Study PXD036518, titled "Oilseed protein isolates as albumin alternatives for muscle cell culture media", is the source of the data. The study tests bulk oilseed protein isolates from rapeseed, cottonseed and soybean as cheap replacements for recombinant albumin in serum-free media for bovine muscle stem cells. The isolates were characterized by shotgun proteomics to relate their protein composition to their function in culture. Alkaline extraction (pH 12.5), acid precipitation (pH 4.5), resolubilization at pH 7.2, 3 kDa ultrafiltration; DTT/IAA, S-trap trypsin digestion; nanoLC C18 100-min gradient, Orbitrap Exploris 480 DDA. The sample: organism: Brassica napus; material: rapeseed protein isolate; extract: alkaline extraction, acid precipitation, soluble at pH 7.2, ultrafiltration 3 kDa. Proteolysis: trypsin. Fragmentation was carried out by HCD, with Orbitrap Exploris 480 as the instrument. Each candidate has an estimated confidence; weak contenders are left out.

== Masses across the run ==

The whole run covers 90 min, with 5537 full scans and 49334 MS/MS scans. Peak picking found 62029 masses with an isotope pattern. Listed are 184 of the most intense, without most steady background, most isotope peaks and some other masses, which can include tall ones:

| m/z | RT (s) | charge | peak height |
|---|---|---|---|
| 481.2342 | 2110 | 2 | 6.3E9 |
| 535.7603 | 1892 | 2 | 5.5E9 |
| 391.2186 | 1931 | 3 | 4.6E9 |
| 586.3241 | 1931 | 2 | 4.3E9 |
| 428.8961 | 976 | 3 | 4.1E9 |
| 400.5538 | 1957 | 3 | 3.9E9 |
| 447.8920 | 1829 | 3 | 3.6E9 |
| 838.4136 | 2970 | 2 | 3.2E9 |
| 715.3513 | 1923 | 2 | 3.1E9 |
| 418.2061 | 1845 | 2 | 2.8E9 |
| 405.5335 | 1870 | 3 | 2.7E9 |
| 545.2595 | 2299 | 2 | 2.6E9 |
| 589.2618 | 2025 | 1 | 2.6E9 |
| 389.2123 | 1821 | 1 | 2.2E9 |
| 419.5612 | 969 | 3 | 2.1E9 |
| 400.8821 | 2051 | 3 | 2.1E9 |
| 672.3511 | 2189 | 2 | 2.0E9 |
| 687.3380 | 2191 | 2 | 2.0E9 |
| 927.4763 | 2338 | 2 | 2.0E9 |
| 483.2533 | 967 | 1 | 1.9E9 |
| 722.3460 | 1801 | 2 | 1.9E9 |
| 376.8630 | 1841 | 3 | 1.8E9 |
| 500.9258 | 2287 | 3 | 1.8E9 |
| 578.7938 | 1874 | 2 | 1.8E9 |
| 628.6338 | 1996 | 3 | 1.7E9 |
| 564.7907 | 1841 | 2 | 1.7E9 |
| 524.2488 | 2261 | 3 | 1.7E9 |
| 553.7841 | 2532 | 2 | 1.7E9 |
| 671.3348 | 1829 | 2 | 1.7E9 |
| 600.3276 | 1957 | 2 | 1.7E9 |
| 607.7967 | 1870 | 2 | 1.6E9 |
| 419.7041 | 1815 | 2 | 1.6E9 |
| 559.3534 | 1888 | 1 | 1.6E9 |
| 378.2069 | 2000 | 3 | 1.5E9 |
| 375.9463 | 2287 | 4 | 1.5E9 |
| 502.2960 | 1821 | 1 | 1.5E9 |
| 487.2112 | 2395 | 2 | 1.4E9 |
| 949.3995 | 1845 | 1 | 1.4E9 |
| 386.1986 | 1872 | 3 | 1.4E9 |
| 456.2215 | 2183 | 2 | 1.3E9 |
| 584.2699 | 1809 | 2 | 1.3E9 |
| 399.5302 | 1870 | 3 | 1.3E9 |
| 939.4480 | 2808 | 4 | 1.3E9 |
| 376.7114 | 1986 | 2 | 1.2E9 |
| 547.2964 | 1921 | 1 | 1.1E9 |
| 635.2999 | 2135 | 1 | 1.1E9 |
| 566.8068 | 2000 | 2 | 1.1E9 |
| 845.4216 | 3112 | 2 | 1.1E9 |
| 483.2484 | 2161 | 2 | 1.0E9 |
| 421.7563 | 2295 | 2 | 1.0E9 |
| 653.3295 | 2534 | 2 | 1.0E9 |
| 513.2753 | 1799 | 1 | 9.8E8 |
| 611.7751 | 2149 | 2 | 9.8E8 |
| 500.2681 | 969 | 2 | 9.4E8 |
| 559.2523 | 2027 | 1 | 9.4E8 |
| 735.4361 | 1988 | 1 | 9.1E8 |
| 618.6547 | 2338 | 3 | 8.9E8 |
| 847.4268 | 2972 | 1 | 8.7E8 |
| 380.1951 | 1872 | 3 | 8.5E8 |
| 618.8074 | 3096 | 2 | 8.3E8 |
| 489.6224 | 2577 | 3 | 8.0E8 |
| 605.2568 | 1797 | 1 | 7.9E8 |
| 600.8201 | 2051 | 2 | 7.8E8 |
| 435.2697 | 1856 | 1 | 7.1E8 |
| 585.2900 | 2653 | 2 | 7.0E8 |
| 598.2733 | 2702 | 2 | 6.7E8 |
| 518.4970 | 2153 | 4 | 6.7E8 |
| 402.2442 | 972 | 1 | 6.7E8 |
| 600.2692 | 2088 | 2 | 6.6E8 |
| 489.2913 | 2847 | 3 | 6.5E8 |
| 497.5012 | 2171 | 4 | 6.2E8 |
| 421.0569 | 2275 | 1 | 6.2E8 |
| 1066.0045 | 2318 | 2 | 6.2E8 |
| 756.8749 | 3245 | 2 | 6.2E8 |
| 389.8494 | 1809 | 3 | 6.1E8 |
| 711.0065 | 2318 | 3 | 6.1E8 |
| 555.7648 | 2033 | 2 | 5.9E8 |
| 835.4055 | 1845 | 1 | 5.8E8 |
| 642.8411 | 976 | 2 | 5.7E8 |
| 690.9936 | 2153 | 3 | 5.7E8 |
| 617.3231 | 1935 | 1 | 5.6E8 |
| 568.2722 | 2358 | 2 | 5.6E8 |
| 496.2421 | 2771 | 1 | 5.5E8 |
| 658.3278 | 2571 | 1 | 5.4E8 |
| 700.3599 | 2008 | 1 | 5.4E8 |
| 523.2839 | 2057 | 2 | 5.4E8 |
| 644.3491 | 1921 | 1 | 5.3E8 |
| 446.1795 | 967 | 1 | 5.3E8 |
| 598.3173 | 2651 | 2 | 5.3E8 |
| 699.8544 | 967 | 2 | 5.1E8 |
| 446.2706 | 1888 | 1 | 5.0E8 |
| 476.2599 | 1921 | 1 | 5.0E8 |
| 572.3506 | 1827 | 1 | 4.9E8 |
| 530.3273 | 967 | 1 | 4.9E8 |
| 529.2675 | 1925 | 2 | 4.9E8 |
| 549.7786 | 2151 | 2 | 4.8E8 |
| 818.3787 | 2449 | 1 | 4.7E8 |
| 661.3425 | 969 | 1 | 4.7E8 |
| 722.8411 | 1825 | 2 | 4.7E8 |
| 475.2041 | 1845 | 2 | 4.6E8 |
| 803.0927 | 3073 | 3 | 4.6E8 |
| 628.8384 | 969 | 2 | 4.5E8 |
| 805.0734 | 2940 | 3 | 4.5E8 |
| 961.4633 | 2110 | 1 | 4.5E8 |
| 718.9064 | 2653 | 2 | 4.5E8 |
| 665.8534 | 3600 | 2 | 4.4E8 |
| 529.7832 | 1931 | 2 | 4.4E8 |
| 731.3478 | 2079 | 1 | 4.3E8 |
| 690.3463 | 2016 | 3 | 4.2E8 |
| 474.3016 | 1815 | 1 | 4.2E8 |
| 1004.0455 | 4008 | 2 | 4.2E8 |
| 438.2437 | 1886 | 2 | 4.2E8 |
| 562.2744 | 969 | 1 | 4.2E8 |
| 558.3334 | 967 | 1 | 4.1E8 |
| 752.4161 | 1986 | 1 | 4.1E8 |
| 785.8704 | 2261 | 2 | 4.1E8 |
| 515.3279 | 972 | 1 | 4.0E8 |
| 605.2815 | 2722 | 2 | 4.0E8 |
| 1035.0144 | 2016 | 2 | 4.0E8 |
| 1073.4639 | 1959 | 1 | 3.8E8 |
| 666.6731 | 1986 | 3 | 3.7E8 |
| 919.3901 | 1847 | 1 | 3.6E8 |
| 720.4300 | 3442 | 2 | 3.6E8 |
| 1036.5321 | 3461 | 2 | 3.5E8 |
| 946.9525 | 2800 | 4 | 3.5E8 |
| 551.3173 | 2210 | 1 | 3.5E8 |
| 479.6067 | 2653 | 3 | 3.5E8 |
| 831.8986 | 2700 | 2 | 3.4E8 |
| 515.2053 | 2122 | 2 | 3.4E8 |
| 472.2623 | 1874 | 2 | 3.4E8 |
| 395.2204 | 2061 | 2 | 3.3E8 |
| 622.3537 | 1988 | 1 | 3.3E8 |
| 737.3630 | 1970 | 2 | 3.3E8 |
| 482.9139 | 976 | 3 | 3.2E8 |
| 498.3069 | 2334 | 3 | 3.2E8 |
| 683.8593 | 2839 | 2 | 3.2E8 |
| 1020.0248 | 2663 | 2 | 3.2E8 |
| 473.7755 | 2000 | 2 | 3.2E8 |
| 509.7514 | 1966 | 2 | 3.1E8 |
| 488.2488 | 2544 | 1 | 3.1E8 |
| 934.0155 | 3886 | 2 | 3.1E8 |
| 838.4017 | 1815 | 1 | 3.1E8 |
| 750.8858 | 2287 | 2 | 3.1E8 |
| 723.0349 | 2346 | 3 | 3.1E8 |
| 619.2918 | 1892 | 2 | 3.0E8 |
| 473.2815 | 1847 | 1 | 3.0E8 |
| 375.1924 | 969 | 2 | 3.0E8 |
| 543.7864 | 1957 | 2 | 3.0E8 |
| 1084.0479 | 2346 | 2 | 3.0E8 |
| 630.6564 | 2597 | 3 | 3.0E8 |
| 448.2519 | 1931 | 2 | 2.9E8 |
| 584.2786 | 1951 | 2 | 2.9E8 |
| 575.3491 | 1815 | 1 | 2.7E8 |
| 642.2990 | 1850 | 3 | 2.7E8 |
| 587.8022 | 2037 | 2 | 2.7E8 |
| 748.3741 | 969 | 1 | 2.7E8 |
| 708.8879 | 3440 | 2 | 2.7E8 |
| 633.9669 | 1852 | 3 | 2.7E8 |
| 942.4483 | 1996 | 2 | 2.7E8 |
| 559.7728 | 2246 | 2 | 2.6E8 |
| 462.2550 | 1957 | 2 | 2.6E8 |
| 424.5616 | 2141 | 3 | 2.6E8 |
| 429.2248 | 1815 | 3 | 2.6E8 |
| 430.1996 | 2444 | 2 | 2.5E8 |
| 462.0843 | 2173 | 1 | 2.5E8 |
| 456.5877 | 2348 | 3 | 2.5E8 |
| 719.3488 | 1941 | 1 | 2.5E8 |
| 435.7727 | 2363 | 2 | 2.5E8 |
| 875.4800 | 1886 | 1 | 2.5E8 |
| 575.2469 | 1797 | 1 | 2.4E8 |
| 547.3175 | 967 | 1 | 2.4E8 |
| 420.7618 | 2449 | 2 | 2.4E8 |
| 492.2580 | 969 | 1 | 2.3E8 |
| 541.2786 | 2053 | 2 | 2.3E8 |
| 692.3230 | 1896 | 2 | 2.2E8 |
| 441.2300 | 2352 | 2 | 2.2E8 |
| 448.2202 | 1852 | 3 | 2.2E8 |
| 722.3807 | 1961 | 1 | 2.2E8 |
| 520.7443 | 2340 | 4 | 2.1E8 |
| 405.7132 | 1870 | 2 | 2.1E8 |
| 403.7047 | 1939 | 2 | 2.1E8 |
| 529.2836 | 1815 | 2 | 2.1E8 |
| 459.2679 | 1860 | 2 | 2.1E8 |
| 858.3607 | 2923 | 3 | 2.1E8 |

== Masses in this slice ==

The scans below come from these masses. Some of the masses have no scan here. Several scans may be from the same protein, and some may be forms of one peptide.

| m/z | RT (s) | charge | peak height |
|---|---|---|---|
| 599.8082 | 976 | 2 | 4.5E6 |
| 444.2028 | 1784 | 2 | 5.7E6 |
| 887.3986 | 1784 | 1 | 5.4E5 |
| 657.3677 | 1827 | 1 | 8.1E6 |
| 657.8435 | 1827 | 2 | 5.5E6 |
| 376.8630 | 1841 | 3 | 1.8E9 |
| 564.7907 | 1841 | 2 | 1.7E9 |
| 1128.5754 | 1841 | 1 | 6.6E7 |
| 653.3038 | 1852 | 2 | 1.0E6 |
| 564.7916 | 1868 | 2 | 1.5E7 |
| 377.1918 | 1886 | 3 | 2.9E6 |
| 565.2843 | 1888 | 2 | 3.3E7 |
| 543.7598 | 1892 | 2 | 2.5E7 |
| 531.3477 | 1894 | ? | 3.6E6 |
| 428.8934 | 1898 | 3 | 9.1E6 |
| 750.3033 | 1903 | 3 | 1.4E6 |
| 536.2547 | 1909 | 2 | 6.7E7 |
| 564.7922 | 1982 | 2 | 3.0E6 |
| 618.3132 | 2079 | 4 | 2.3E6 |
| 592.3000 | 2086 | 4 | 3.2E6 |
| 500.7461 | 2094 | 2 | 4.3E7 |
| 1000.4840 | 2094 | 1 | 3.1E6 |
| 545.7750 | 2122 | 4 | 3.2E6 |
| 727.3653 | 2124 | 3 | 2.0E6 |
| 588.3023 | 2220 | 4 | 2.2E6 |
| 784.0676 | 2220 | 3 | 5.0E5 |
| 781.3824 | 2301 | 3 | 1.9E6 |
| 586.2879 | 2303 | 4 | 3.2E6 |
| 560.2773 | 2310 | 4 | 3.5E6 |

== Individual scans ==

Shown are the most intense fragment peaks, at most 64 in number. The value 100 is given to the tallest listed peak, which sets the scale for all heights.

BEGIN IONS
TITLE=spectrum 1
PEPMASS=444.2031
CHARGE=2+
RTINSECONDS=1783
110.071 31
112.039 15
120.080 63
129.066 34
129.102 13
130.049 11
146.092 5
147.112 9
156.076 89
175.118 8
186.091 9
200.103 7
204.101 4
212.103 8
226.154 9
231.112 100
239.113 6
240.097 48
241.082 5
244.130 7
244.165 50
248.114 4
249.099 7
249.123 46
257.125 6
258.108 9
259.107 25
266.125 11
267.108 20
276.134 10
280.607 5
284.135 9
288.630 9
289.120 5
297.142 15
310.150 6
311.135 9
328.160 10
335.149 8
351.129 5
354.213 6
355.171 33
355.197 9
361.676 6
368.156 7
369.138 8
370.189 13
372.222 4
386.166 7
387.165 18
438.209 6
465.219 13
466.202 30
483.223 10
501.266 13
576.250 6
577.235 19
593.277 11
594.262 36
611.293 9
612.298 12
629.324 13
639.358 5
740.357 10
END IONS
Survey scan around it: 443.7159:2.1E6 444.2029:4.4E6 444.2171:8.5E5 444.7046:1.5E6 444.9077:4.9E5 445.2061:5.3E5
Peptide call: EFQQAQH
Probability correct: 99%
Source protein: Napin (NAP1, P17333) (or a close relative)
Fragment annotation:
  110.07 imm. H
  120.08 imm. F
  156.08 y1
  249.12 a2
  259.11 b2-H2O
  266.13 y2-H2O
  267.11 y2-NH3
  284.14 y2
  328.16 internal QQA
  355.17 y3
  387.17 b3-H2O
  465.22 y4-H2O
  466.20 y4-NH3
  594.26 y5-NH3
  611.29 y5

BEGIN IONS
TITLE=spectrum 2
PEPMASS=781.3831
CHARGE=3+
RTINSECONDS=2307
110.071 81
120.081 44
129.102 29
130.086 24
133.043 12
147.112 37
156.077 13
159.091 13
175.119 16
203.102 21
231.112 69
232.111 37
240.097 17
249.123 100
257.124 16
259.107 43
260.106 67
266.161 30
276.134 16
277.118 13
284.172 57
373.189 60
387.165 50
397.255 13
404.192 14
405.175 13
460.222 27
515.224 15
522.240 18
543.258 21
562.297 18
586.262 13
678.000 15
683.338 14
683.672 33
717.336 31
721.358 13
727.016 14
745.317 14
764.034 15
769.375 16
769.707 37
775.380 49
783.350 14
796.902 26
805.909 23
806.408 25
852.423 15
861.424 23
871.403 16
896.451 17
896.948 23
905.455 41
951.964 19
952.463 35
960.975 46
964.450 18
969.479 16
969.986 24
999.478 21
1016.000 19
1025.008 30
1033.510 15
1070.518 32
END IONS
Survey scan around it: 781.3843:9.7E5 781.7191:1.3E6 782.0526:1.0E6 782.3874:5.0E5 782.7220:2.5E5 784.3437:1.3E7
Peptide call: EFQQAQHLK(+162.05)AC(+57.02)QQWLHK
Probability correct: 80%
Close rivals: none of these (20%)
Source protein: Napin (NAP1, P17333) (or a close relative), if the peptide is right
Fragment annotation:
  110.07 imm. H
  120.08 imm. F
  129.10 y1-H2O
  130.09 y1-NH3
  133.04 imm. C(cam)
  147.11 y1
  159.09 imm. W
  249.12 a2
  257.12 internal QQ
  259.11 b2-H2O
  266.16 y2-H2O
  276.13 internal FQ
  277.12 b2
  284.17 y2
  387.17 b3-H2O
  397.26 y3
  404.19 internal FQQ
  405.18 b3
  515.22 b4-H2O
  586.26 b5-H2O
  775.38 parent-H2O^3
  805.91 y11^2
  806.41 y11^2+i
  861.42 y12-NH3^2
  871.40 b13-H2O^2
  896.95 y13-NH3^2
  905.46 y13^2
  960.98 y14-NH3^2
  969.48 y14^2
  969.99 y14^2+i
  999.48 y7
  1025.01 y15-NH3^2
  1033.51 y15^2
  1070.52 y8

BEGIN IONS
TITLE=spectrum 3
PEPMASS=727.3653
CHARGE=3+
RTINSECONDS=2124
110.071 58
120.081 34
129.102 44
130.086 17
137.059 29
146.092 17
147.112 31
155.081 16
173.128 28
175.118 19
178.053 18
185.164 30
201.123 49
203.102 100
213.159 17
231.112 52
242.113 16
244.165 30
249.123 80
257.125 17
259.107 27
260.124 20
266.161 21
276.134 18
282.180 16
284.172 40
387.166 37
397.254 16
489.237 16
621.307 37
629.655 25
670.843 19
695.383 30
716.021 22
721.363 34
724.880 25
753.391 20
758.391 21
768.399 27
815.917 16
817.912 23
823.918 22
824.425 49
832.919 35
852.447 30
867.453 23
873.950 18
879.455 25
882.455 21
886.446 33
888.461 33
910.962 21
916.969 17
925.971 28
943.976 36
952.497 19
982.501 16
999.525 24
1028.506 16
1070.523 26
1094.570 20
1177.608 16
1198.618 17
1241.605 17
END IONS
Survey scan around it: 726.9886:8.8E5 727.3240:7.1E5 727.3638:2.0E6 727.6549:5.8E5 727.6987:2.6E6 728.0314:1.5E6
Peptide call: EFQQAQHLKAC(+57.02)QQWLHK
Probability correct: 99%
Source protein: Napin (NAP1, P17333) (or a close relative)
Fragment annotation:
  110.07 imm. H
  120.08 imm. F
  129.10 y1-H2O
  130.09 y1-NH3
  147.11 y1
  249.12 a2
  259.11 b2-H2O
  266.16 y2-H2O
  284.17 y2
  387.17 b3-H2O
  397.25 y3
  721.36 parent-H2O^3
  724.88 y11^2
  815.92 y13-NH3^2
  824.43 y13^2
  888.46 y14^2
  943.98 y15-NH3^2
  952.50 y15^2
  1070.52 y8
  1198.62 y9

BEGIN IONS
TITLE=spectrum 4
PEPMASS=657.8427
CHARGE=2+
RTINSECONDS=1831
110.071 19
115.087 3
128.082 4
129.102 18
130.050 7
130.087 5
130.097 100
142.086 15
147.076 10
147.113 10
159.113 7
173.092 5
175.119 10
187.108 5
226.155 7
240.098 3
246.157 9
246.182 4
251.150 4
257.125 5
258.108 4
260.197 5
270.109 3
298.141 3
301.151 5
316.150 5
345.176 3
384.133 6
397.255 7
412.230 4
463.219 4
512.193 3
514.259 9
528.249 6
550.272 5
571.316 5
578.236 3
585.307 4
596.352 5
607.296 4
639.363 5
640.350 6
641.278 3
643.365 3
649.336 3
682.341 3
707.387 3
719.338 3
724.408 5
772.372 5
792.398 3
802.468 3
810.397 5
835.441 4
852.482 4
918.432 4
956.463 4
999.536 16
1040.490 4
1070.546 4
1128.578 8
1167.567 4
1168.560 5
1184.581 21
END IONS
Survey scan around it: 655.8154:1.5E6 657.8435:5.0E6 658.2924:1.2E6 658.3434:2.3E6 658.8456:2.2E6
Peptide call: K(+58.01)EFQQAQHLK
Probability correct: 75%
Close rivals: none of these (25%)
Source protein: Napin (NAP1, P17333) (or a close relative), if the peptide is right
Fragment annotation:
  110.07 imm. H
  129.10 y1-H2O
  130.09 y1-NH3
  147.11 y1
  159.11 a1
  260.20 y2
  298.14 b2-H2O
  316.15 b2
  397.26 y3
  463.22 b3
  528.25 b8^2
  596.35 y5
  649.34 parent-NH3^2
  707.39 y6-NH3
  719.34 b5
  724.41 y6
  835.44 y7-NH3
  918.43 b7
  999.54 y8
  1128.58 y9

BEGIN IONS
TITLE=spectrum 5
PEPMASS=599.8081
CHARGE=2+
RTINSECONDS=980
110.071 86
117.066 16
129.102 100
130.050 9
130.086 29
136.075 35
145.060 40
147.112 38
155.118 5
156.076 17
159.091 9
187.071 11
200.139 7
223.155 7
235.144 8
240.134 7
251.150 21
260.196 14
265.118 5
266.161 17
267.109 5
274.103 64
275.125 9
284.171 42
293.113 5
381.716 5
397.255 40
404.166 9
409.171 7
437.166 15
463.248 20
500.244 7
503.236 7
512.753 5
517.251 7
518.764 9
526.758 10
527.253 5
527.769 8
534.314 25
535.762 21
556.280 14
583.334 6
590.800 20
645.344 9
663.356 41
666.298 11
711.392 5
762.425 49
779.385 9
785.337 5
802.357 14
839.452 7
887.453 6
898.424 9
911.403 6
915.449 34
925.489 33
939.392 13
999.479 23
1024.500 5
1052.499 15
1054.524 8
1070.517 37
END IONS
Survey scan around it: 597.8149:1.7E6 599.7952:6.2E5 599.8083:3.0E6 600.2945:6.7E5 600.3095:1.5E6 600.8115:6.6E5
Relative to scan 3, the neutral mass is about 981.47 Da lighter. Recurring here: that scan's y1, y2, y3 and y8.
Peptide call: KAC(+57.02)QQWLHK
Probability correct: 99%
Source protein: Napin (NAP1, P17333) (or a close relative)
Fragment annotation:
  110.07 imm. H
  129.10 y1-H2O
  130.09 y1-NH3
  147.11 y1
  159.09 imm. W
  200.14 b2
  266.16 y2-H2O
  284.17 y2
  397.26 y3
  500.24 y7^2
  526.76 b8^2
  527.25 y8-NH3^2
  535.76 y8^2
  583.33 y4
  590.80 parent-H2O^2
  711.39 y5
  785.34 b6-NH3
  802.36 b6
  839.45 y6
  887.45 a7
  898.42 b7-NH3
  915.45 b7
  999.48 y7
  1052.50 b8
  1070.52 y8

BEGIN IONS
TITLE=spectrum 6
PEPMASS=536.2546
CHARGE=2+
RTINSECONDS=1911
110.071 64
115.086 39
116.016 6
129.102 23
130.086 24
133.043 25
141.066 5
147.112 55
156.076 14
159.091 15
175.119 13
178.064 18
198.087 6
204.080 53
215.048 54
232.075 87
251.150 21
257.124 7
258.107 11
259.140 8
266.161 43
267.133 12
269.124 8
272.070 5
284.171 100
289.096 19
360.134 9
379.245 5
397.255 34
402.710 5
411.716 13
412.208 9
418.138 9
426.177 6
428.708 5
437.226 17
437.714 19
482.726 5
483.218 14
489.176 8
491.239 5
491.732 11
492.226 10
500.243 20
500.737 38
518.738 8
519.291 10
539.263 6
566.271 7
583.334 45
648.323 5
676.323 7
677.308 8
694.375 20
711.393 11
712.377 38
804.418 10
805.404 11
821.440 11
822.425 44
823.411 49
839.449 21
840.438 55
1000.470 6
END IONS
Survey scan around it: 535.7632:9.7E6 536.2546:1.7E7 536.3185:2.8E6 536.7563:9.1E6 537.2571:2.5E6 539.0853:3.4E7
Against scan 5, this peptide measures about 127.11 Da lighter. Shared peaks include scan 5's y1, y2, y3 and y4.
Peptide call: AC(+57.02)QQ(+0.98)WLHK
Probability correct: 98%
Source protein: Napin (NAP1, P17333) (or a close relative)
Fragment annotation:
  110.07 imm. H
  129.10 y1-H2O
  130.09 y1-NH3
  133.04 imm. C(cam)
  147.11 y1
  159.09 imm. W
  204.08 a2
  232.08 b2
  251.15 internal LH
  258.11 internal QQ(+0.98)
  266.16 y2-H2O
  284.17 y2
  289.10 internal C(+57.02)Q
  360.13 b3
  379.25 y3-H2O
  397.26 y3
  412.21 y6-NH3^2
  418.14 internal C(+57.02)QQ(+0.98)
  437.23 internal WLH
  489.18 b4
  492.23 y7-NH3^2
  500.74 y7^2
  566.27 internal Q(+0.98)WLH
  583.33 y4
  712.38 y5
  823.41 y6-NH3
  840.44 y6
  1000.47 y7

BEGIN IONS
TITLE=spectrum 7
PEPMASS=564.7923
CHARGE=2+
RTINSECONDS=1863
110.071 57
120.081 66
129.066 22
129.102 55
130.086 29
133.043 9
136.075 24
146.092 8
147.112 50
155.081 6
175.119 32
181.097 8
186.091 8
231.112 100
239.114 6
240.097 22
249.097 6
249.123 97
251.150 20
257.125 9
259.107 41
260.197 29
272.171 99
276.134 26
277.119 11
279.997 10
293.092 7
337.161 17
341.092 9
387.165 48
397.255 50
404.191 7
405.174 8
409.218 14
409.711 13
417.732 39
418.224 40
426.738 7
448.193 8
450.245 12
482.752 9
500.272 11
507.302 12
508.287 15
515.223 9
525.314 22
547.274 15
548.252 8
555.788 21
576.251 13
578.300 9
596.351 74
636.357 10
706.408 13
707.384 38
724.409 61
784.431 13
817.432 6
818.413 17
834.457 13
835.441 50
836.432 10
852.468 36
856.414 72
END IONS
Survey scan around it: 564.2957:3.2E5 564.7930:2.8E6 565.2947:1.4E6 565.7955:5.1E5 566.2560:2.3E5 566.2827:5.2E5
Against scan 1, the neutral mass is about 241.18 Da heavier. Shifted by that mass: scan 1's y1 to 397.26 (y3 here), y2 to 525.31 (y4 here), y3 to 596.35 (y5 here), y5 to 852.47 (y7 here).
Peptide call: EFQQAQHLK
Probability correct: 99%
Source protein: Napin (NAP1, P17333) (or a close relative)
Fragment annotation:
  110.07 imm. H
  120.08 imm. F
  129.10 y1-H2O
  130.09 y1-NH3
  147.11 y1
  249.12 a2
  251.15 internal HL
  257.13 internal QQ
  259.11 b2-H2O
  260.20 y2
  276.13 internal FQ
  277.12 b2
  337.16 internal AQH
  387.17 b3-H2O
  397.26 y3
  404.19 internal FQQ
  405.17 b3
  418.22 y7-NH3^2
  426.74 y7^2
  450.25 internal AQHL
  500.27 y8^2
  507.30 y4-H2O
  508.29 y4-NH3
  515.22 b4-H2O
  525.31 y4
  555.79 parent-H2O^2
  596.35 y5
  707.38 y6-NH3
  724.41 y6
  835.44 y7-NH3
  852.47 y7

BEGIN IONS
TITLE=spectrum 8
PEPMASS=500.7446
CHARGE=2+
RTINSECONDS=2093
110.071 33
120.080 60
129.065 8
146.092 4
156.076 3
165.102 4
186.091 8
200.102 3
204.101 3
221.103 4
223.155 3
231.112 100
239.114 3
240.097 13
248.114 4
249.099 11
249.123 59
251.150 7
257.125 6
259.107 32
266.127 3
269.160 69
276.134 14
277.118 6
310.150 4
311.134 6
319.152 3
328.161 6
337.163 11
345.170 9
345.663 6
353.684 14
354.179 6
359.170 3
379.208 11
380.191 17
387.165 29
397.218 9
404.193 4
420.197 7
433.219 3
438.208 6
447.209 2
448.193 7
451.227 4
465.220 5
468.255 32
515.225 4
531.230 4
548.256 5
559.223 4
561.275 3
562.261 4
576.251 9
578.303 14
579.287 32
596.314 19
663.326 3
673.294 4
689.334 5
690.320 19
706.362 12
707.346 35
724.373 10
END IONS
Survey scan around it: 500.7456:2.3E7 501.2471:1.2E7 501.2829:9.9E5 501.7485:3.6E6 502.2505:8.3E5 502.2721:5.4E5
Against scan 1, the neutral mass is about 113.08 Da heavier. Shifted by that mass: scan 1's y1 to 269.16 (y2 here), y2 to 397.22 (y3 here), y3 to 468.26 (y4 here), y5 to 724.37 (y6 here).
Peptide call: EFQQAQHL
Probability correct: 99%
Source protein: Napin (NAP1, P17333) (or a close relative)
Fragment annotation:
  110.07 imm. H
  120.08 imm. F
  200.10 internal QA
  249.12 a2
  251.15 y2-H2O
  257.13 internal QQ
  259.11 b2-H2O
  269.16 y2
  276.13 internal FQ
  277.12 b2
  328.16 internal QQA
  337.16 internal AQH
  354.18 y6-NH3^2
  379.21 y3-H2O
  380.19 y3-NH3
  387.17 b3-H2O
  397.22 y3
  404.19 internal FQQ
  451.23 y4-NH3
  465.22 internal QAQH
  468.26 y4
  515.23 b4-H2O
  579.29 y5-NH3
  596.31 y5
  707.35 y6-NH3
  724.37 y6

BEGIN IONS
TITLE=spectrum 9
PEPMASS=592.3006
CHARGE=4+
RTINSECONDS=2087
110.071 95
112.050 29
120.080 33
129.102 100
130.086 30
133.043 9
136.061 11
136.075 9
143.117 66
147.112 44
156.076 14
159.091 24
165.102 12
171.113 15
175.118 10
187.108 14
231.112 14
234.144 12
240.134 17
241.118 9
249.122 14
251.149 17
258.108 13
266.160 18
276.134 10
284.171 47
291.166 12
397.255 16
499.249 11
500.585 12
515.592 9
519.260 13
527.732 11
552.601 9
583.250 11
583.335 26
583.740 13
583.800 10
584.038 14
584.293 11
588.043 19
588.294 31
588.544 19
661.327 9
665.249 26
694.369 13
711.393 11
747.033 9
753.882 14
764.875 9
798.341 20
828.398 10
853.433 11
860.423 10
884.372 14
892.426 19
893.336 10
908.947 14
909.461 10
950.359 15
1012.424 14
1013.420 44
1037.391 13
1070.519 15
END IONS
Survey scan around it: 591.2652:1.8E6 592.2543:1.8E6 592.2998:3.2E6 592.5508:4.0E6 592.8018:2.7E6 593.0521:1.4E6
Compared with scan 3, this peptide measures about 186.10 Da heavier. Recurring here: scan 3's y1, y2, y3 and y8.
Peptide call: KEFQQAQHLK(+58.01)AC(+57.02)QQWLHK
Probability correct: 75%
Close rivals: none of these (25%)
Source protein: Napin (NAP1, P17333) (or a close relative), if the peptide is right
Fragment annotation:
  110.07 imm. H
  120.08 imm. F
  129.10 y1-H2O
  130.09 y1-NH3
  133.04 imm. C(cam)
  147.11 y1
  159.09 imm. W
  240.13 b2-H2O
  241.12 b2-NH3
  251.15 internal HL
  266.16 y2-H2O
  276.13 internal FQ
  284.17 y2
  397.26 y3
  499.25 b8^2
  552.60 b13^3
  583.34 y4
  588.04 parent-NH3^4
  588.29 parent-NH3^4+i
  588.54 parent-NH3^4+2i
  661.33 b5
  694.37 y5-NH3
  711.39 y5
  753.88 y11^2
  828.40 b13^2
  853.43 y13^2
  860.42 b7
  892.43 b14^2
  908.95 y14-NH3^2
  1070.52 y8

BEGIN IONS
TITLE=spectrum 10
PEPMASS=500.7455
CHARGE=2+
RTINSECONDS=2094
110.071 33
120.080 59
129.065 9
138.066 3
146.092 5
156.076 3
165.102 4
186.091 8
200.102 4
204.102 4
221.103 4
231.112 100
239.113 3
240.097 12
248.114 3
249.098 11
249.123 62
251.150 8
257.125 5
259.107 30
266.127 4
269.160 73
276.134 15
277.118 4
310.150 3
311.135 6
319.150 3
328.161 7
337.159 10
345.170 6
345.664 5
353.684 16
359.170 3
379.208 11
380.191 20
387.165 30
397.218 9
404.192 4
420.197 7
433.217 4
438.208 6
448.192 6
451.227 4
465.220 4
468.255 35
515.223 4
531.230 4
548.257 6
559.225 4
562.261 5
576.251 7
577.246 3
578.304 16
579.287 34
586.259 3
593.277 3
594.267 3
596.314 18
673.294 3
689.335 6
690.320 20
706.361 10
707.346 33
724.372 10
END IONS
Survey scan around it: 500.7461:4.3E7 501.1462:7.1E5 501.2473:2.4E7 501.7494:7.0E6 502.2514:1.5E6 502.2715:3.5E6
Same precursor as scan 8 and at about the same time. Recurring here: scan 8's b2, y2, y3, y4, y5 and y6.
Peptide call: EFQQAQHL
Probability correct: 99%
Source protein: Napin (NAP1, P17333) (or a close relative)
Fragment annotation:
  110.07 imm. H
  120.08 imm. F
  200.10 internal QA
  249.12 a2
  251.15 y2-H2O
  257.13 internal QQ
  259.11 b2-H2O
  266.13 internal QH
  269.16 y2
  276.13 internal FQ
  277.12 b2
  328.16 internal QQA
  337.16 internal AQH
  379.21 y3-H2O
  380.19 y3-NH3
  387.17 b3-H2O
  397.22 y3
  404.19 internal FQQ
  451.23 y4-NH3
  465.22 internal QAQH
  468.26 y4
  515.22 b4-H2O
  579.29 y5-NH3
  586.26 b5-H2O
  596.31 y5
  707.35 y6-NH3
  724.37 y6

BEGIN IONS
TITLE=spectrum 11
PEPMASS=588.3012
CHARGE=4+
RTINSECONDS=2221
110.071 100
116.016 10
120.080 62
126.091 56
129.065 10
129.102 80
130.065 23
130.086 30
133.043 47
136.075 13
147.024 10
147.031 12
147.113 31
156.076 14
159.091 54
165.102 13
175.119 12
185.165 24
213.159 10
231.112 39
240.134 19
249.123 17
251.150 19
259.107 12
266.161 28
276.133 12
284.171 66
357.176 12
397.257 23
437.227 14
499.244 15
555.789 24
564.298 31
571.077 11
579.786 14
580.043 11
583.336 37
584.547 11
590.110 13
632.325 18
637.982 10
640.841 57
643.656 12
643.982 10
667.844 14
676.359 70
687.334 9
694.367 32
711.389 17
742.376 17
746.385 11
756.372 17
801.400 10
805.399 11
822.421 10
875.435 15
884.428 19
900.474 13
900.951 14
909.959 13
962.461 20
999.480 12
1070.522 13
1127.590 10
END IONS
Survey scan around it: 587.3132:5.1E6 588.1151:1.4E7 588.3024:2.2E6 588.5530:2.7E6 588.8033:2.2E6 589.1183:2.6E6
Relative to scan 3, the neutral mass is about 170.10 Da heavier. Recurring here: that scan's y1, y2, y3 and y8.
Peptide call: KEFQQAQHLK(+42.01)AC(+57.02)QQWLHK
Probability correct: 90%
Source protein: Napin (NAP1, P17333) (or a close relative)
Fragment annotation:
  110.07 imm. H
  120.08 imm. F
  126.09 imm. K(ac)-NH3
  129.10 y1-H2O
  130.09 y1-NH3
  133.04 imm. C(cam)
  147.11 y1
  159.09 imm. W
  240.13 b2-H2O
  251.15 internal HL
  266.16 y2-H2O
  276.13 internal FQ
  284.17 y2
  397.26 y3
  437.23 internal WLH
  499.24 b8^2
  555.79 b9^2
  583.34 y4
  632.33 b10-NH3^2
  640.84 b10^2
  667.84 b11-NH3^2
  676.36 b11^2
  694.37 y5-NH3
  711.39 y5
  756.37 b12^2
  801.40 y12-NH3^2
  822.42 y6-NH3
  875.44 b14-H2O^2
  884.43 b14^2
  900.95 y14-NH3^2
  999.48 y7
  1070.52 y8

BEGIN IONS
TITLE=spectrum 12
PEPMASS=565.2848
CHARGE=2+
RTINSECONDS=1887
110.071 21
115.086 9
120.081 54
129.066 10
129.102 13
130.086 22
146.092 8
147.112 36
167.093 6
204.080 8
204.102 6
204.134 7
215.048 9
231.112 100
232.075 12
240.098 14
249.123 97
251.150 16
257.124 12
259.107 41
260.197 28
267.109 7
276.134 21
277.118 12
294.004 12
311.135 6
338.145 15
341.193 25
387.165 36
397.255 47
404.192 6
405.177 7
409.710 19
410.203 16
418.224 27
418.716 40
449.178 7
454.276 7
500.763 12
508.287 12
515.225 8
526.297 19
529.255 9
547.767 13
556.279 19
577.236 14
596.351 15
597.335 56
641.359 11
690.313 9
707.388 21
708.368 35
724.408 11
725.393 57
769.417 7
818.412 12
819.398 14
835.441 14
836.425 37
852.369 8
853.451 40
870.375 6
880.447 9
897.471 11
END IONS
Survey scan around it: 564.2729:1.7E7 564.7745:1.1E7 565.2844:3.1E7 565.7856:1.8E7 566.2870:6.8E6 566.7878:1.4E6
Relative to scan 7, this peptide measures about 0.99 Da heavier. Shared peaks include that scan's b2, b3, y1, y2 and y3. Moved by the same mass, divided by the ion's charge: that scan's y4 to 526.30, y5 to 597.34, y6 to 725.39, y7 to 853.45, y8^2 to 500.76.
Peptide call: EFQQAQ(+0.98)HLK
Probability correct: 99%
Source protein: Napin (NAP1, P17333) (or a close relative)
Fragment annotation:
  110.07 imm. H
  120.08 imm. F
  129.10 y1-H2O
  130.09 y1-NH3
  147.11 y1
  249.12 a2
  251.15 internal HL
  257.12 internal QQ
  259.11 b2-H2O
  260.20 y2
  267.11 internal Q(+0.98)H
  276.13 internal FQ
  277.12 b2
  338.15 internal AQ(+0.98)H
  387.17 b3-H2O
  397.26 y3
  404.19 internal FQQ
  405.18 b3
  418.72 y7-NH3^2
  500.76 y8^2
  508.29 y4-H2O
  515.23 b4-H2O
  526.30 y4
  556.28 parent-H2O^2
  597.34 y5
  708.37 y6-NH3
  725.39 y6
  836.43 y7-NH3
  852.37 b7-H2O
  853.45 y7
  870.38 b7

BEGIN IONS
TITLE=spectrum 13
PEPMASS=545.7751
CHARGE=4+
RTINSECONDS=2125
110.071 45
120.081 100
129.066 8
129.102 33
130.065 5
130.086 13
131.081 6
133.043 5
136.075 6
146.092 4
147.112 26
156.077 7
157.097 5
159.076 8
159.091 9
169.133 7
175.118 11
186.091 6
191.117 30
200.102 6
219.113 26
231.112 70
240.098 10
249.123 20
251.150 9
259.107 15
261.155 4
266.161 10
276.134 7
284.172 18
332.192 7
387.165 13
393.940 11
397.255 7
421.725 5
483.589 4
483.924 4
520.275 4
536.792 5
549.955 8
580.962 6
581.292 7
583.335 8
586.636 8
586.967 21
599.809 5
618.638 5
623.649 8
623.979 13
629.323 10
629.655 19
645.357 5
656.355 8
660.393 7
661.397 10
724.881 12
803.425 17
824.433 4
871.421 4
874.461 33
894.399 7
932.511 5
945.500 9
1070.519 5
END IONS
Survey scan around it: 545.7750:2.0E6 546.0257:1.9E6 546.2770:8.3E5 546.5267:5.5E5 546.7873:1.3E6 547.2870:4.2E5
The same neutral mass as scan 3, at another charge and at about the same time. The peaks in common include scan 3's y1, y2, y3, y8, y11^2 and y13^2.
Peptide call: EFQQAQHLKAC(+57.02)QQWLHK
Probability correct: 99%
Source protein: Napin (NAP1, P17333) (or a close relative)
Fragment annotation:
  110.07 imm. H
  120.08 imm. F
  129.10 y1-H2O
  130.09 y1-NH3
  133.04 imm. C(cam)
  147.11 y1
  159.09 imm. W
  249.12 a2
  259.11 b2-H2O
  266.16 y2-H2O
  284.17 y2
  387.17 b3-H2O
  397.26 y3
  483.59 y11^3
  483.92 y11^3+i
  549.96 y13^3
  583.34 y4
  599.81 y9^2
  656.36 y10^2
  724.88 y11^2
  824.43 y13^2
  1070.52 y8

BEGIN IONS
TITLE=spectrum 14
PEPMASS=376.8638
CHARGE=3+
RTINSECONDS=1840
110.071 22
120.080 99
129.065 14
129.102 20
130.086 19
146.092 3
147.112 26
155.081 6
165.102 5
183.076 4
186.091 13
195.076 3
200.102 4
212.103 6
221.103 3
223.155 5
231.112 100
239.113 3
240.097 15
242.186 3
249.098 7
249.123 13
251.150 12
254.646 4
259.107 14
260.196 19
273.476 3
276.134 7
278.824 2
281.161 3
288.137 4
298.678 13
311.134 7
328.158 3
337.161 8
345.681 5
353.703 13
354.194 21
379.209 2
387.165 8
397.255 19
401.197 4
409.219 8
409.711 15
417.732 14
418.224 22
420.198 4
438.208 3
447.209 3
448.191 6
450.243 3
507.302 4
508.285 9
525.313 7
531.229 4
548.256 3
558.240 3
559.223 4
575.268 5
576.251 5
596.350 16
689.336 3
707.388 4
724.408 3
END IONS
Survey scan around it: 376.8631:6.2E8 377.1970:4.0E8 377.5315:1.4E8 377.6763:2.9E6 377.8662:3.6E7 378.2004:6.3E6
The same neutral mass as scan 7, in a different charge state and at about the same time. Recurring here: scan 7's y1, y2, y3, y4, y5 and y6.
Peptide call: EFQQAQHLK
Probability correct: 99%
Source protein: Napin (NAP1, P17333) (or a close relative)
Fragment annotation:
  110.07 imm. H
  120.08 imm. F
  129.10 y1-H2O
  130.09 y1-NH3
  147.11 y1
  200.10 internal QA
  223.16 internal HL-CO
  242.19 y2-H2O
  249.12 a2
  251.15 internal HL
  254.65 y4-NH3^2
  259.11 b2-H2O
  260.20 y2
  276.13 internal FQ
  298.68 y5^2
  328.16 internal QQA
  337.16 internal AQH
  354.19 y6-NH3^2
  379.21 internal QHL
  387.17 b3-H2O
  397.26 y3
  418.22 y7-NH3^2
  450.24 internal AQHL
  507.30 y4-H2O
  508.29 y4-NH3
  525.31 y4
  596.35 y5
  707.39 y6-NH3
  724.41 y6

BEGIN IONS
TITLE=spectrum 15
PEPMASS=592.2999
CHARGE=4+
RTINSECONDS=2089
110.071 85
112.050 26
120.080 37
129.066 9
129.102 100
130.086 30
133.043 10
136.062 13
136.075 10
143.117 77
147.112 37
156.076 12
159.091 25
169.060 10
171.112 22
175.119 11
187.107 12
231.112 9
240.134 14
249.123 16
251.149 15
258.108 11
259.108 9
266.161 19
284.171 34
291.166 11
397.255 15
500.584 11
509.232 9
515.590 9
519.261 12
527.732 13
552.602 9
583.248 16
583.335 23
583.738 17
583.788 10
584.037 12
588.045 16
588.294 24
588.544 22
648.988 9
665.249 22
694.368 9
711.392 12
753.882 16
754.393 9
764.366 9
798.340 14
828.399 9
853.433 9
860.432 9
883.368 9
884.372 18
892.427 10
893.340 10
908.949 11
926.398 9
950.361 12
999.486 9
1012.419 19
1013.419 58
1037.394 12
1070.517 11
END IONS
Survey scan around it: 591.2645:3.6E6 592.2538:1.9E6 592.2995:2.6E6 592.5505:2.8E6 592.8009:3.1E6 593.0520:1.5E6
Relative to scan 11, the neutral mass is about 15.99 Da heavier. Recurring here: scan 11's y1, y2, y3, y4, y5, y7 and y8. Shifted by that mass, divided by the ion's charge: that scan's b12^2 to 764.37, b14^2 to 892.43.
Peptide call: KEFQQAQHLK(+58.01)AC(+57.02)QQWLHK
Probability correct: 70%
Close rivals: none of these (30%)
Source protein: Napin (NAP1, P17333) (or a close relative), if the peptide is right
Fragment annotation:
  110.07 imm. H
  120.08 imm. F
  129.10 y1-H2O
  130.09 y1-NH3
  133.04 imm. C(cam)
  147.11 y1
  159.09 imm. W
  240.13 b2-H2O
  266.16 y2-H2O
  284.17 y2
  397.26 y3
  552.60 b13^3
  583.34 y4
  588.05 parent-NH3^4
  588.29 parent-NH3^4+i
  588.54 parent-NH3^4+2i
  694.37 y5-NH3
  711.39 y5
  753.88 y11^2
  764.37 b12^2
  828.40 b13^2
  853.43 y13^2
  860.43 b7
  892.43 b14^2
  908.95 y14-NH3^2
  999.49 y7
  1070.52 y8

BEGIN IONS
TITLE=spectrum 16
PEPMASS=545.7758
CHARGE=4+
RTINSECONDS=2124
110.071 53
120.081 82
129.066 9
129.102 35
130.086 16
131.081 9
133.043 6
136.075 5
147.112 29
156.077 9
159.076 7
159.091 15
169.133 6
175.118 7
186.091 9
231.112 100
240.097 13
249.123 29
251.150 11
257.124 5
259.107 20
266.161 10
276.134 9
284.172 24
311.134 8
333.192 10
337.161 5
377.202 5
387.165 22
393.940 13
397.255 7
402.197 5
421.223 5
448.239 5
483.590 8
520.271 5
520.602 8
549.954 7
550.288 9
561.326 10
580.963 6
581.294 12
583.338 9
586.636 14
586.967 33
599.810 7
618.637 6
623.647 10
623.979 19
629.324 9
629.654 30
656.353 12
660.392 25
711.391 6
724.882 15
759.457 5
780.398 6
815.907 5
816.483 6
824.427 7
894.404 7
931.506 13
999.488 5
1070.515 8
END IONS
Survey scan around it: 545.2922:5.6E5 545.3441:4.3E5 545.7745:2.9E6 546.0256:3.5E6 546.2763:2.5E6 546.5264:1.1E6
The same neutral mass as scan 3, at another charge and at about the same time. Shared peaks include scan 3's y1, y2, y3, y8, y11^2 and y13^2.
Peptide call: EFQQAQHLKAC(+57.02)QQWLHK
Probability correct: 99%
Source protein: Napin (NAP1, P17333) (or a close relative)
Fragment annotation:
  110.07 imm. H
  120.08 imm. F
  129.10 y1-H2O
  130.09 y1-NH3
  133.04 imm. C(cam)
  147.11 y1
  159.09 imm. W
  249.12 a2
  251.15 internal HL
  257.12 internal QQ
  259.11 b2-H2O
  266.16 y2-H2O
  276.13 internal FQ
  284.17 y2
  337.16 internal AQH
  387.17 b3-H2O
  397.26 y3
  483.59 y11^3
  549.95 y13^3
  550.29 y13^3+i
  583.34 y4
  599.81 y9^2
  656.35 y10^2
  711.39 y5
  724.88 y11^2
  780.40 y12-NH3^2
  815.91 y13-NH3^2
  824.43 y13^2
  999.49 y7
  1070.52 y8

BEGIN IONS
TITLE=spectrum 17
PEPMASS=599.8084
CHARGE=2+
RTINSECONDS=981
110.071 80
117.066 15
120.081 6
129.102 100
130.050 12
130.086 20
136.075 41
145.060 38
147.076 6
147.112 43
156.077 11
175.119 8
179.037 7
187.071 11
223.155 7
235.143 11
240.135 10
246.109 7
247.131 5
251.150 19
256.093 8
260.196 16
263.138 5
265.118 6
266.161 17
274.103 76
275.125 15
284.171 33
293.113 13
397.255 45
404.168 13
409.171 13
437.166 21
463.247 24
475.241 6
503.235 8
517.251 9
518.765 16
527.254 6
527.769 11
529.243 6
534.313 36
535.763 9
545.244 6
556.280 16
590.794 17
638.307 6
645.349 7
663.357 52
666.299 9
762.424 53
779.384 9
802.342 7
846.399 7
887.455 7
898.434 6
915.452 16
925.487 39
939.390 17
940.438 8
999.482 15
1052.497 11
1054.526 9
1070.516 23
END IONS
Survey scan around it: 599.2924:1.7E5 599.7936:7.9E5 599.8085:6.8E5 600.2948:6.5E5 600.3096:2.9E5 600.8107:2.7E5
Same precursor as scan 5 and at about the same time. Shared peaks include scan 5's b7, y1, y2, y3, y7, y8 and y8^2.
Peptide call: KAC(+57.02)QQWLHK
Probability correct: 99%
Source protein: Napin (NAP1, P17333) (or a close relative)
Fragment annotation:
  110.07 imm. H
  129.10 y1-H2O
  130.09 y1-NH3
  147.11 y1
  266.16 y2-H2O
  284.17 y2
  397.26 y3
  527.25 y8-NH3^2
  535.76 y8^2
  887.46 a7
  915.45 b7
  999.48 y7
  1070.52 y8

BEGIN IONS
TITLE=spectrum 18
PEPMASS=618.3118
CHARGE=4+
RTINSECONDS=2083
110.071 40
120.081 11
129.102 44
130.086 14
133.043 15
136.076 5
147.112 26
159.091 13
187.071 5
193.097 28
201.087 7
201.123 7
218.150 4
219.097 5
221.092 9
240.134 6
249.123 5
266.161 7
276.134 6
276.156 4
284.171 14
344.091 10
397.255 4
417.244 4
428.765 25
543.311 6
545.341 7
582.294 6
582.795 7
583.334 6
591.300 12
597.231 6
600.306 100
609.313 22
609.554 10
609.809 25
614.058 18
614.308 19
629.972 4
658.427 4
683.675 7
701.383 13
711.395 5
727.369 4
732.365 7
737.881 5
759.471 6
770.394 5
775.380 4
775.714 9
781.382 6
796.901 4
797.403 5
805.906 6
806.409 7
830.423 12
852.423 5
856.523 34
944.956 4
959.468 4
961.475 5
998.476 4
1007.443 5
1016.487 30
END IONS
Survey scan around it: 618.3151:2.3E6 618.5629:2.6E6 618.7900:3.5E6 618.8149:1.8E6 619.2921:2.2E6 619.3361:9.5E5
Peptide call: KEFQQAQHLK(+162.05)AC(+57.02)QQWLHK
Probability correct: 35%
Close rivals: none of these (65%)
Source protein: Napin (NAP1, P17333) (or a close relative), if the peptide is right
Fragment annotation:
  110.07 imm. H
  120.08 imm. F
  129.10 y1-H2O
  130.09 y1-NH3
  133.04 imm. C(cam)
  147.11 y1
  159.09 imm. W
  240.13 b2-H2O
  266.16 y2-H2O
  284.17 y2
  397.26 y3
  583.33 y4
  614.06 parent-NH3^4
  614.31 parent-NH3^4+i
  629.97 b14^3
  711.40 y5
  727.37 b11-H2O^2
  732.37 b6
  775.38 b17^3
  775.71 b17^3+i
  781.38 y17^3
  805.91 y11^2
  806.41 y11^2+i

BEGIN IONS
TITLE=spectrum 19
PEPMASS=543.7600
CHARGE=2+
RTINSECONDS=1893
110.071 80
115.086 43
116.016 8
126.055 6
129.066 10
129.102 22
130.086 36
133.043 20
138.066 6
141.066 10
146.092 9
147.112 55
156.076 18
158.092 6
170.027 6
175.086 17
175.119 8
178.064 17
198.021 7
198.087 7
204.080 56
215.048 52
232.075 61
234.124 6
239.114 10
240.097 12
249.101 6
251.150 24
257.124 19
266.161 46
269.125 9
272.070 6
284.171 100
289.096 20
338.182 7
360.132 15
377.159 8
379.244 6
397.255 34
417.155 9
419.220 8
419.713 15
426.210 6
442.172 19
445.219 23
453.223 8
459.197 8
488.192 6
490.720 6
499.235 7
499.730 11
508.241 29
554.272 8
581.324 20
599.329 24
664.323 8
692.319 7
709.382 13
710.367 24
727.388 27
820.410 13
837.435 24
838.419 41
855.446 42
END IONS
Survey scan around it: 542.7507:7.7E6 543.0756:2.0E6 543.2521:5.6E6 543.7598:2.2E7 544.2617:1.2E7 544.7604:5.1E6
Compared with scan 6, this peptide measures about 15.01 Da heavier. Shared peaks include scan 6's b2, b3, y1, y2 and y3. Shifted by that mass, divided by the ion's charge: scan 6's y5 to 727.39, y6 to 855.45, y7^2 to 508.24.
Peptide call: AC(+57.02)QQW(+15.99)LHK
Probability correct: 90%
Source protein: Napin (NAP1, P17333) (or a close relative)
Fragment annotation:
  110.07 imm. H
  129.10 y1-H2O
  130.09 y1-NH3
  133.04 imm. C(cam)
  147.11 y1
  204.08 a2
  232.08 b2
  251.15 internal LH
  257.12 internal QQ
  266.16 y2-H2O
  284.17 y2
  289.10 internal C(+57.02)Q
  360.13 b3
  379.24 y3-H2O
  397.26 y3
  417.16 internal C(+57.02)QQ
  419.71 y6-NH3^2
  453.22 internal W(+15.99)LH
  459.20 internal QQW(+15.99)
  488.19 b4
  499.73 y7-NH3^2
  508.24 y7^2
  599.33 y4
  710.37 y5-NH3
  727.39 y5
  838.42 y6-NH3
  855.45 y6

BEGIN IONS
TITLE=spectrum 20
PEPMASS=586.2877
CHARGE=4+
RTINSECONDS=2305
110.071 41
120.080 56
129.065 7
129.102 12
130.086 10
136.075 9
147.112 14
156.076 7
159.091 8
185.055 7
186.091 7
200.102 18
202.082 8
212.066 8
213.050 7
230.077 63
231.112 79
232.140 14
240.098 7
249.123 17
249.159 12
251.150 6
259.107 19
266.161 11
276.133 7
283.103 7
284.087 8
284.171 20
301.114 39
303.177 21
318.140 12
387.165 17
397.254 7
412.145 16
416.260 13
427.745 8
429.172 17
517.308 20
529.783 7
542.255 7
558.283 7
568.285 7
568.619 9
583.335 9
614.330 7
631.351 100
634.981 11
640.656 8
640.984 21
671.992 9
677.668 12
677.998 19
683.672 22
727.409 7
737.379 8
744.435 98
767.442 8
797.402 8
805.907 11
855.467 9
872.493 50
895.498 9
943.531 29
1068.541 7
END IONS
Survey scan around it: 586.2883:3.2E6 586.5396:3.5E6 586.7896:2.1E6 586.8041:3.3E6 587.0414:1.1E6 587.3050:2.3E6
Peptide call: EFQQAQHLK(+162.05)AC(+57.02)QQWLHK
Probability correct: 30%
Close rivals: none of these (70%)
Source protein: Napin (NAP1, P17333) (or a close relative), if the peptide is right
Fragment annotation:
  110.07 imm. H
  120.08 imm. F
  129.10 y1-H2O
  130.09 y1-NH3
  147.11 y1
  159.09 imm. W
  249.12 a2
  259.11 b2-H2O
  266.16 y2-H2O
  284.17 y2
  387.17 b3-H2O
  397.25 y3
  583.34 y4
  737.38 y10^2
  805.91 y11^2

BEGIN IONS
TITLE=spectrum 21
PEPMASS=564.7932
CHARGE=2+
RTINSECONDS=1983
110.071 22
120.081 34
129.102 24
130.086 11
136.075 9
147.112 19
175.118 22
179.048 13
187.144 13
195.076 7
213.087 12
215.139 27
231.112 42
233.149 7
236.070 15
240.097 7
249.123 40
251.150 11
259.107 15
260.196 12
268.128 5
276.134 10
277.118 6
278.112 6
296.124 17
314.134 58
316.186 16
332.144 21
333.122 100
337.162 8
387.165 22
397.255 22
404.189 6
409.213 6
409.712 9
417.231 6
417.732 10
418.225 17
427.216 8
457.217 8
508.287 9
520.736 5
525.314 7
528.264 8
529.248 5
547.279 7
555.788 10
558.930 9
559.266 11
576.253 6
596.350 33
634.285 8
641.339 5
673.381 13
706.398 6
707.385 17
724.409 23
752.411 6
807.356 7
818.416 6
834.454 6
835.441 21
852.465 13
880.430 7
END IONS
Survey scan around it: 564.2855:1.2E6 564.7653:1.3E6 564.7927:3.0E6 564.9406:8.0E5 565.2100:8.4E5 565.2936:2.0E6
Same precursor as scan 7, but 2 min later. Shared peaks include that scan's b2, y1, y2, y3, y4, y5, y6 and y7.
Peptide call: EFQQAQHLK
Probability correct: 99%
Source protein: Napin (NAP1, P17333) (or a close relative)
Fragment annotation:
  110.07 imm. H
  120.08 imm. F
  129.10 y1-H2O
  130.09 y1-NH3
  147.11 y1
  249.12 a2
  259.11 b2-H2O
  260.20 y2
  277.12 b2
  337.16 internal AQH
  387.17 b3-H2O
  397.26 y3
  404.19 internal FQQ
  418.23 y7-NH3^2
  508.29 y4-NH3
  525.31 y4
  555.79 parent-H2O^2
  596.35 y5
  707.39 y6-NH3
  724.41 y6
  835.44 y7-NH3
  852.47 y7

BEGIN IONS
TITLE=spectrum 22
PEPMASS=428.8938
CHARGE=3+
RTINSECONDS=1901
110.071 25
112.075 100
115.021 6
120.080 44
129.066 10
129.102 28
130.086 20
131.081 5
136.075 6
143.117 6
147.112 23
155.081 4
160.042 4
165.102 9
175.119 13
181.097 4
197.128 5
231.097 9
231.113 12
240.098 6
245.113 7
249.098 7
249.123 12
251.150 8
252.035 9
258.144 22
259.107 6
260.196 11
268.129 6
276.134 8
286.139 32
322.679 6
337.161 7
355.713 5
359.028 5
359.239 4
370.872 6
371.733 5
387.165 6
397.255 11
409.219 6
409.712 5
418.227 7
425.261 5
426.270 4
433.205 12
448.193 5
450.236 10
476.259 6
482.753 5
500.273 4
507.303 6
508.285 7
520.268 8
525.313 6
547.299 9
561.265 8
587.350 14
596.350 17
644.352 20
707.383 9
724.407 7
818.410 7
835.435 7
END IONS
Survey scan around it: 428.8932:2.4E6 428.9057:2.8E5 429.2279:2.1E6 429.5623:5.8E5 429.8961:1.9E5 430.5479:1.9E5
Against scan 21, this peptide measures about 156.09 Da heavier. Shared peaks include scan 21's y1, y2, y3, y4, y5 and y6. Moved by the same mass: that scan's b2 to 433.21 (b3 here).
Peptide call: K(+27.99)EFQQAQHLK
Probability correct: 85%
Close rivals: none of these (15%)
Source protein: Napin (NAP1, P17333) (or a close relative)
Fragment annotation:
  110.07 imm. H
  120.08 imm. F
  129.10 a1
  130.09 y1-NH3
  147.11 y1
  251.15 internal HL
  258.14 a2
  260.20 y2
  268.13 b2-H2O
  276.13 internal FQ
  286.14 b2
  337.16 internal AQH
  397.26 y3
  418.23 y7-NH3^2
  433.21 b3
  500.27 y8^2
  507.30 y4-H2O
  508.29 y4-NH3
  525.31 y4
  561.27 b4
  596.35 y5
  707.38 y6-NH3
  724.41 y6
  835.44 y7-NH3

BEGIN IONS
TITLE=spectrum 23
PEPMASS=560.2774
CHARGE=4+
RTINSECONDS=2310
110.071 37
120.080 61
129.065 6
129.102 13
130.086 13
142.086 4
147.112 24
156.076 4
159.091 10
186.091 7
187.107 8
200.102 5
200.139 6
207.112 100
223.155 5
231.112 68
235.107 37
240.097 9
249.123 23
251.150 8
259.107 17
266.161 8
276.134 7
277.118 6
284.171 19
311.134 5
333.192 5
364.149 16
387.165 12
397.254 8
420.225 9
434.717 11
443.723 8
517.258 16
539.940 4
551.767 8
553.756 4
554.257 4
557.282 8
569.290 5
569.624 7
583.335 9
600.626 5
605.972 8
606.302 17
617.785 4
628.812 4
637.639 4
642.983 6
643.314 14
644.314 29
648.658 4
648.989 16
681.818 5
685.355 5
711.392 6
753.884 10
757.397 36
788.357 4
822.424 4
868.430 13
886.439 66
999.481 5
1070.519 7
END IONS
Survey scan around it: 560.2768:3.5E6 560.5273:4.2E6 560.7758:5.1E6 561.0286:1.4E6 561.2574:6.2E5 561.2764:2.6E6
Against scan 16, the neutral mass is about 58.01 Da heavier. Recurring here: that scan's y1, y2, y3, y4, y5, y7 and y8. Shifted by that mass, divided by the ion's charge: scan 16's y9^2 to 628.81, y10^2 to 685.36, y11^2 to 753.88, y13^3 to 569.29.
Peptide call: EFQQAQHLK(+58.01)AC(+57.02)QQWLHK
Probability correct: 75%
Close rivals: none of these (25%)
Source protein: Napin (NAP1, P17333) (or a close relative), if the peptide is right
Fragment annotation:
  110.07 imm. H
  120.08 imm. F
  129.10 y1-H2O
  130.09 y1-NH3
  147.11 y1
  159.09 imm. W
  249.12 a2
  259.11 b2-H2O
  266.16 y2-H2O
  277.12 b2
  284.17 y2
  387.17 b3-H2O
  397.25 y3
  420.23 y6^2
  569.29 y13^3
  569.62 y13^3+i
  583.34 y4
  628.81 y9^2
  685.36 y10^2
  711.39 y5
  753.88 y11^2
  822.42 y6-NH3
  999.48 y7
  1070.52 y8

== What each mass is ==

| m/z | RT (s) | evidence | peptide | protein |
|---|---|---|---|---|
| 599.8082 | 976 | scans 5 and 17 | KAC(+57.02)QQWLHK | NAP1 (or a close relative) |
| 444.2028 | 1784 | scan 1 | EFQQAQH | NAP1 (or a close relative) |
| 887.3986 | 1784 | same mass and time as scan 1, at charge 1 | EFQQAQH | NAP1 (or a close relative) |
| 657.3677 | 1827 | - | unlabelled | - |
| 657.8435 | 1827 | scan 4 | K(+58.01)EFQQAQHLK (uncertain) | NAP1 (or a close relative), if the peptide is right |
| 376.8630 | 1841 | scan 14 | EFQQAQHLK | NAP1 (or a close relative) |
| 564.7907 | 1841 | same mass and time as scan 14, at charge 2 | EFQQAQHLK | NAP1 (or a close relative) |
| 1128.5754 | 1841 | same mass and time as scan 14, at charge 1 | EFQQAQHLK | NAP1 (or a close relative) |
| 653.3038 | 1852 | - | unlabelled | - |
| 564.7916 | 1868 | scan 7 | EFQQAQHLK | NAP1 (or a close relative) |
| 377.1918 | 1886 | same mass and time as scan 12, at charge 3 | EFQQAQ(+0.98)HLK | NAP1 (or a close relative) |
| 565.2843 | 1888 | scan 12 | EFQQAQ(+0.98)HLK | NAP1 (or a close relative) |
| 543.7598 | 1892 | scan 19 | AC(+57.02)QQW(+15.99)LHK | NAP1 (or a close relative) |
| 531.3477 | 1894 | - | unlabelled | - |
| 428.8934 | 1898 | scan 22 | K(+27.99)EFQQAQHLK | NAP1 (or a close relative) |
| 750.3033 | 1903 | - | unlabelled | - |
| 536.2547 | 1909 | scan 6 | AC(+57.02)QQ(+0.98)WLHK | NAP1 (or a close relative) |
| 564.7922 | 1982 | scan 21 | EFQQAQHLK | NAP1 (or a close relative) |
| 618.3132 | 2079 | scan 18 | KEFQQAQHLK(+162.05)AC(+57.02)QQWLHK (only a guess) | NAP1 (or a close relative), if the peptide is right |
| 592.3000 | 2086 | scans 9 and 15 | KEFQQAQHLK(+58.01)AC(+57.02)QQWLHK (uncertain) | NAP1 (or a close relative), if the peptide is right |
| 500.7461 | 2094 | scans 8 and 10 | EFQQAQHL | NAP1 (or a close relative) |
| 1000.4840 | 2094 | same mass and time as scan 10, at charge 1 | EFQQAQHL | NAP1 (or a close relative) |
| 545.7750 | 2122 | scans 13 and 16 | EFQQAQHLKAC(+57.02)QQWLHK | NAP1 (or a close relative) |
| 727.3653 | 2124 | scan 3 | EFQQAQHLKAC(+57.02)QQWLHK | NAP1 (or a close relative) |
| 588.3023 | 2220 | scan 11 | KEFQQAQHLK(+42.01)AC(+57.02)QQWLHK | NAP1 (or a close relative) |
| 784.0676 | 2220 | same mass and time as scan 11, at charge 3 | KEFQQAQHLK(+42.01)AC(+57.02)QQWLHK | NAP1 (or a close relative) |
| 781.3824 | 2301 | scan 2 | EFQQAQHLK(+162.05)AC(+57.02)QQWLHK (uncertain) | NAP1 (or a close relative), if the peptide is right |
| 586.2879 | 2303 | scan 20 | EFQQAQHLK(+162.05)AC(+57.02)QQWLHK (only a guess) | NAP1 (or a close relative), if the peptide is right |
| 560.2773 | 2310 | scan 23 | EFQQAQHLK(+58.01)AC(+57.02)QQWLHK (uncertain) | NAP1 (or a close relative), if the peptide is right |

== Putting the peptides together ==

- Scans 1, 3, 5, 6, 7, 8, 10, 11, 12, 13, 14, 16, 17, 19, 21 and 22: 8 peptides of Napin (NAP1, P17333). These scans cover residues 49-66 of its 180 residues. Each could also come from a close relative. Scans 2, 4, 9, 15, 18, 20 and 23 may belong here too.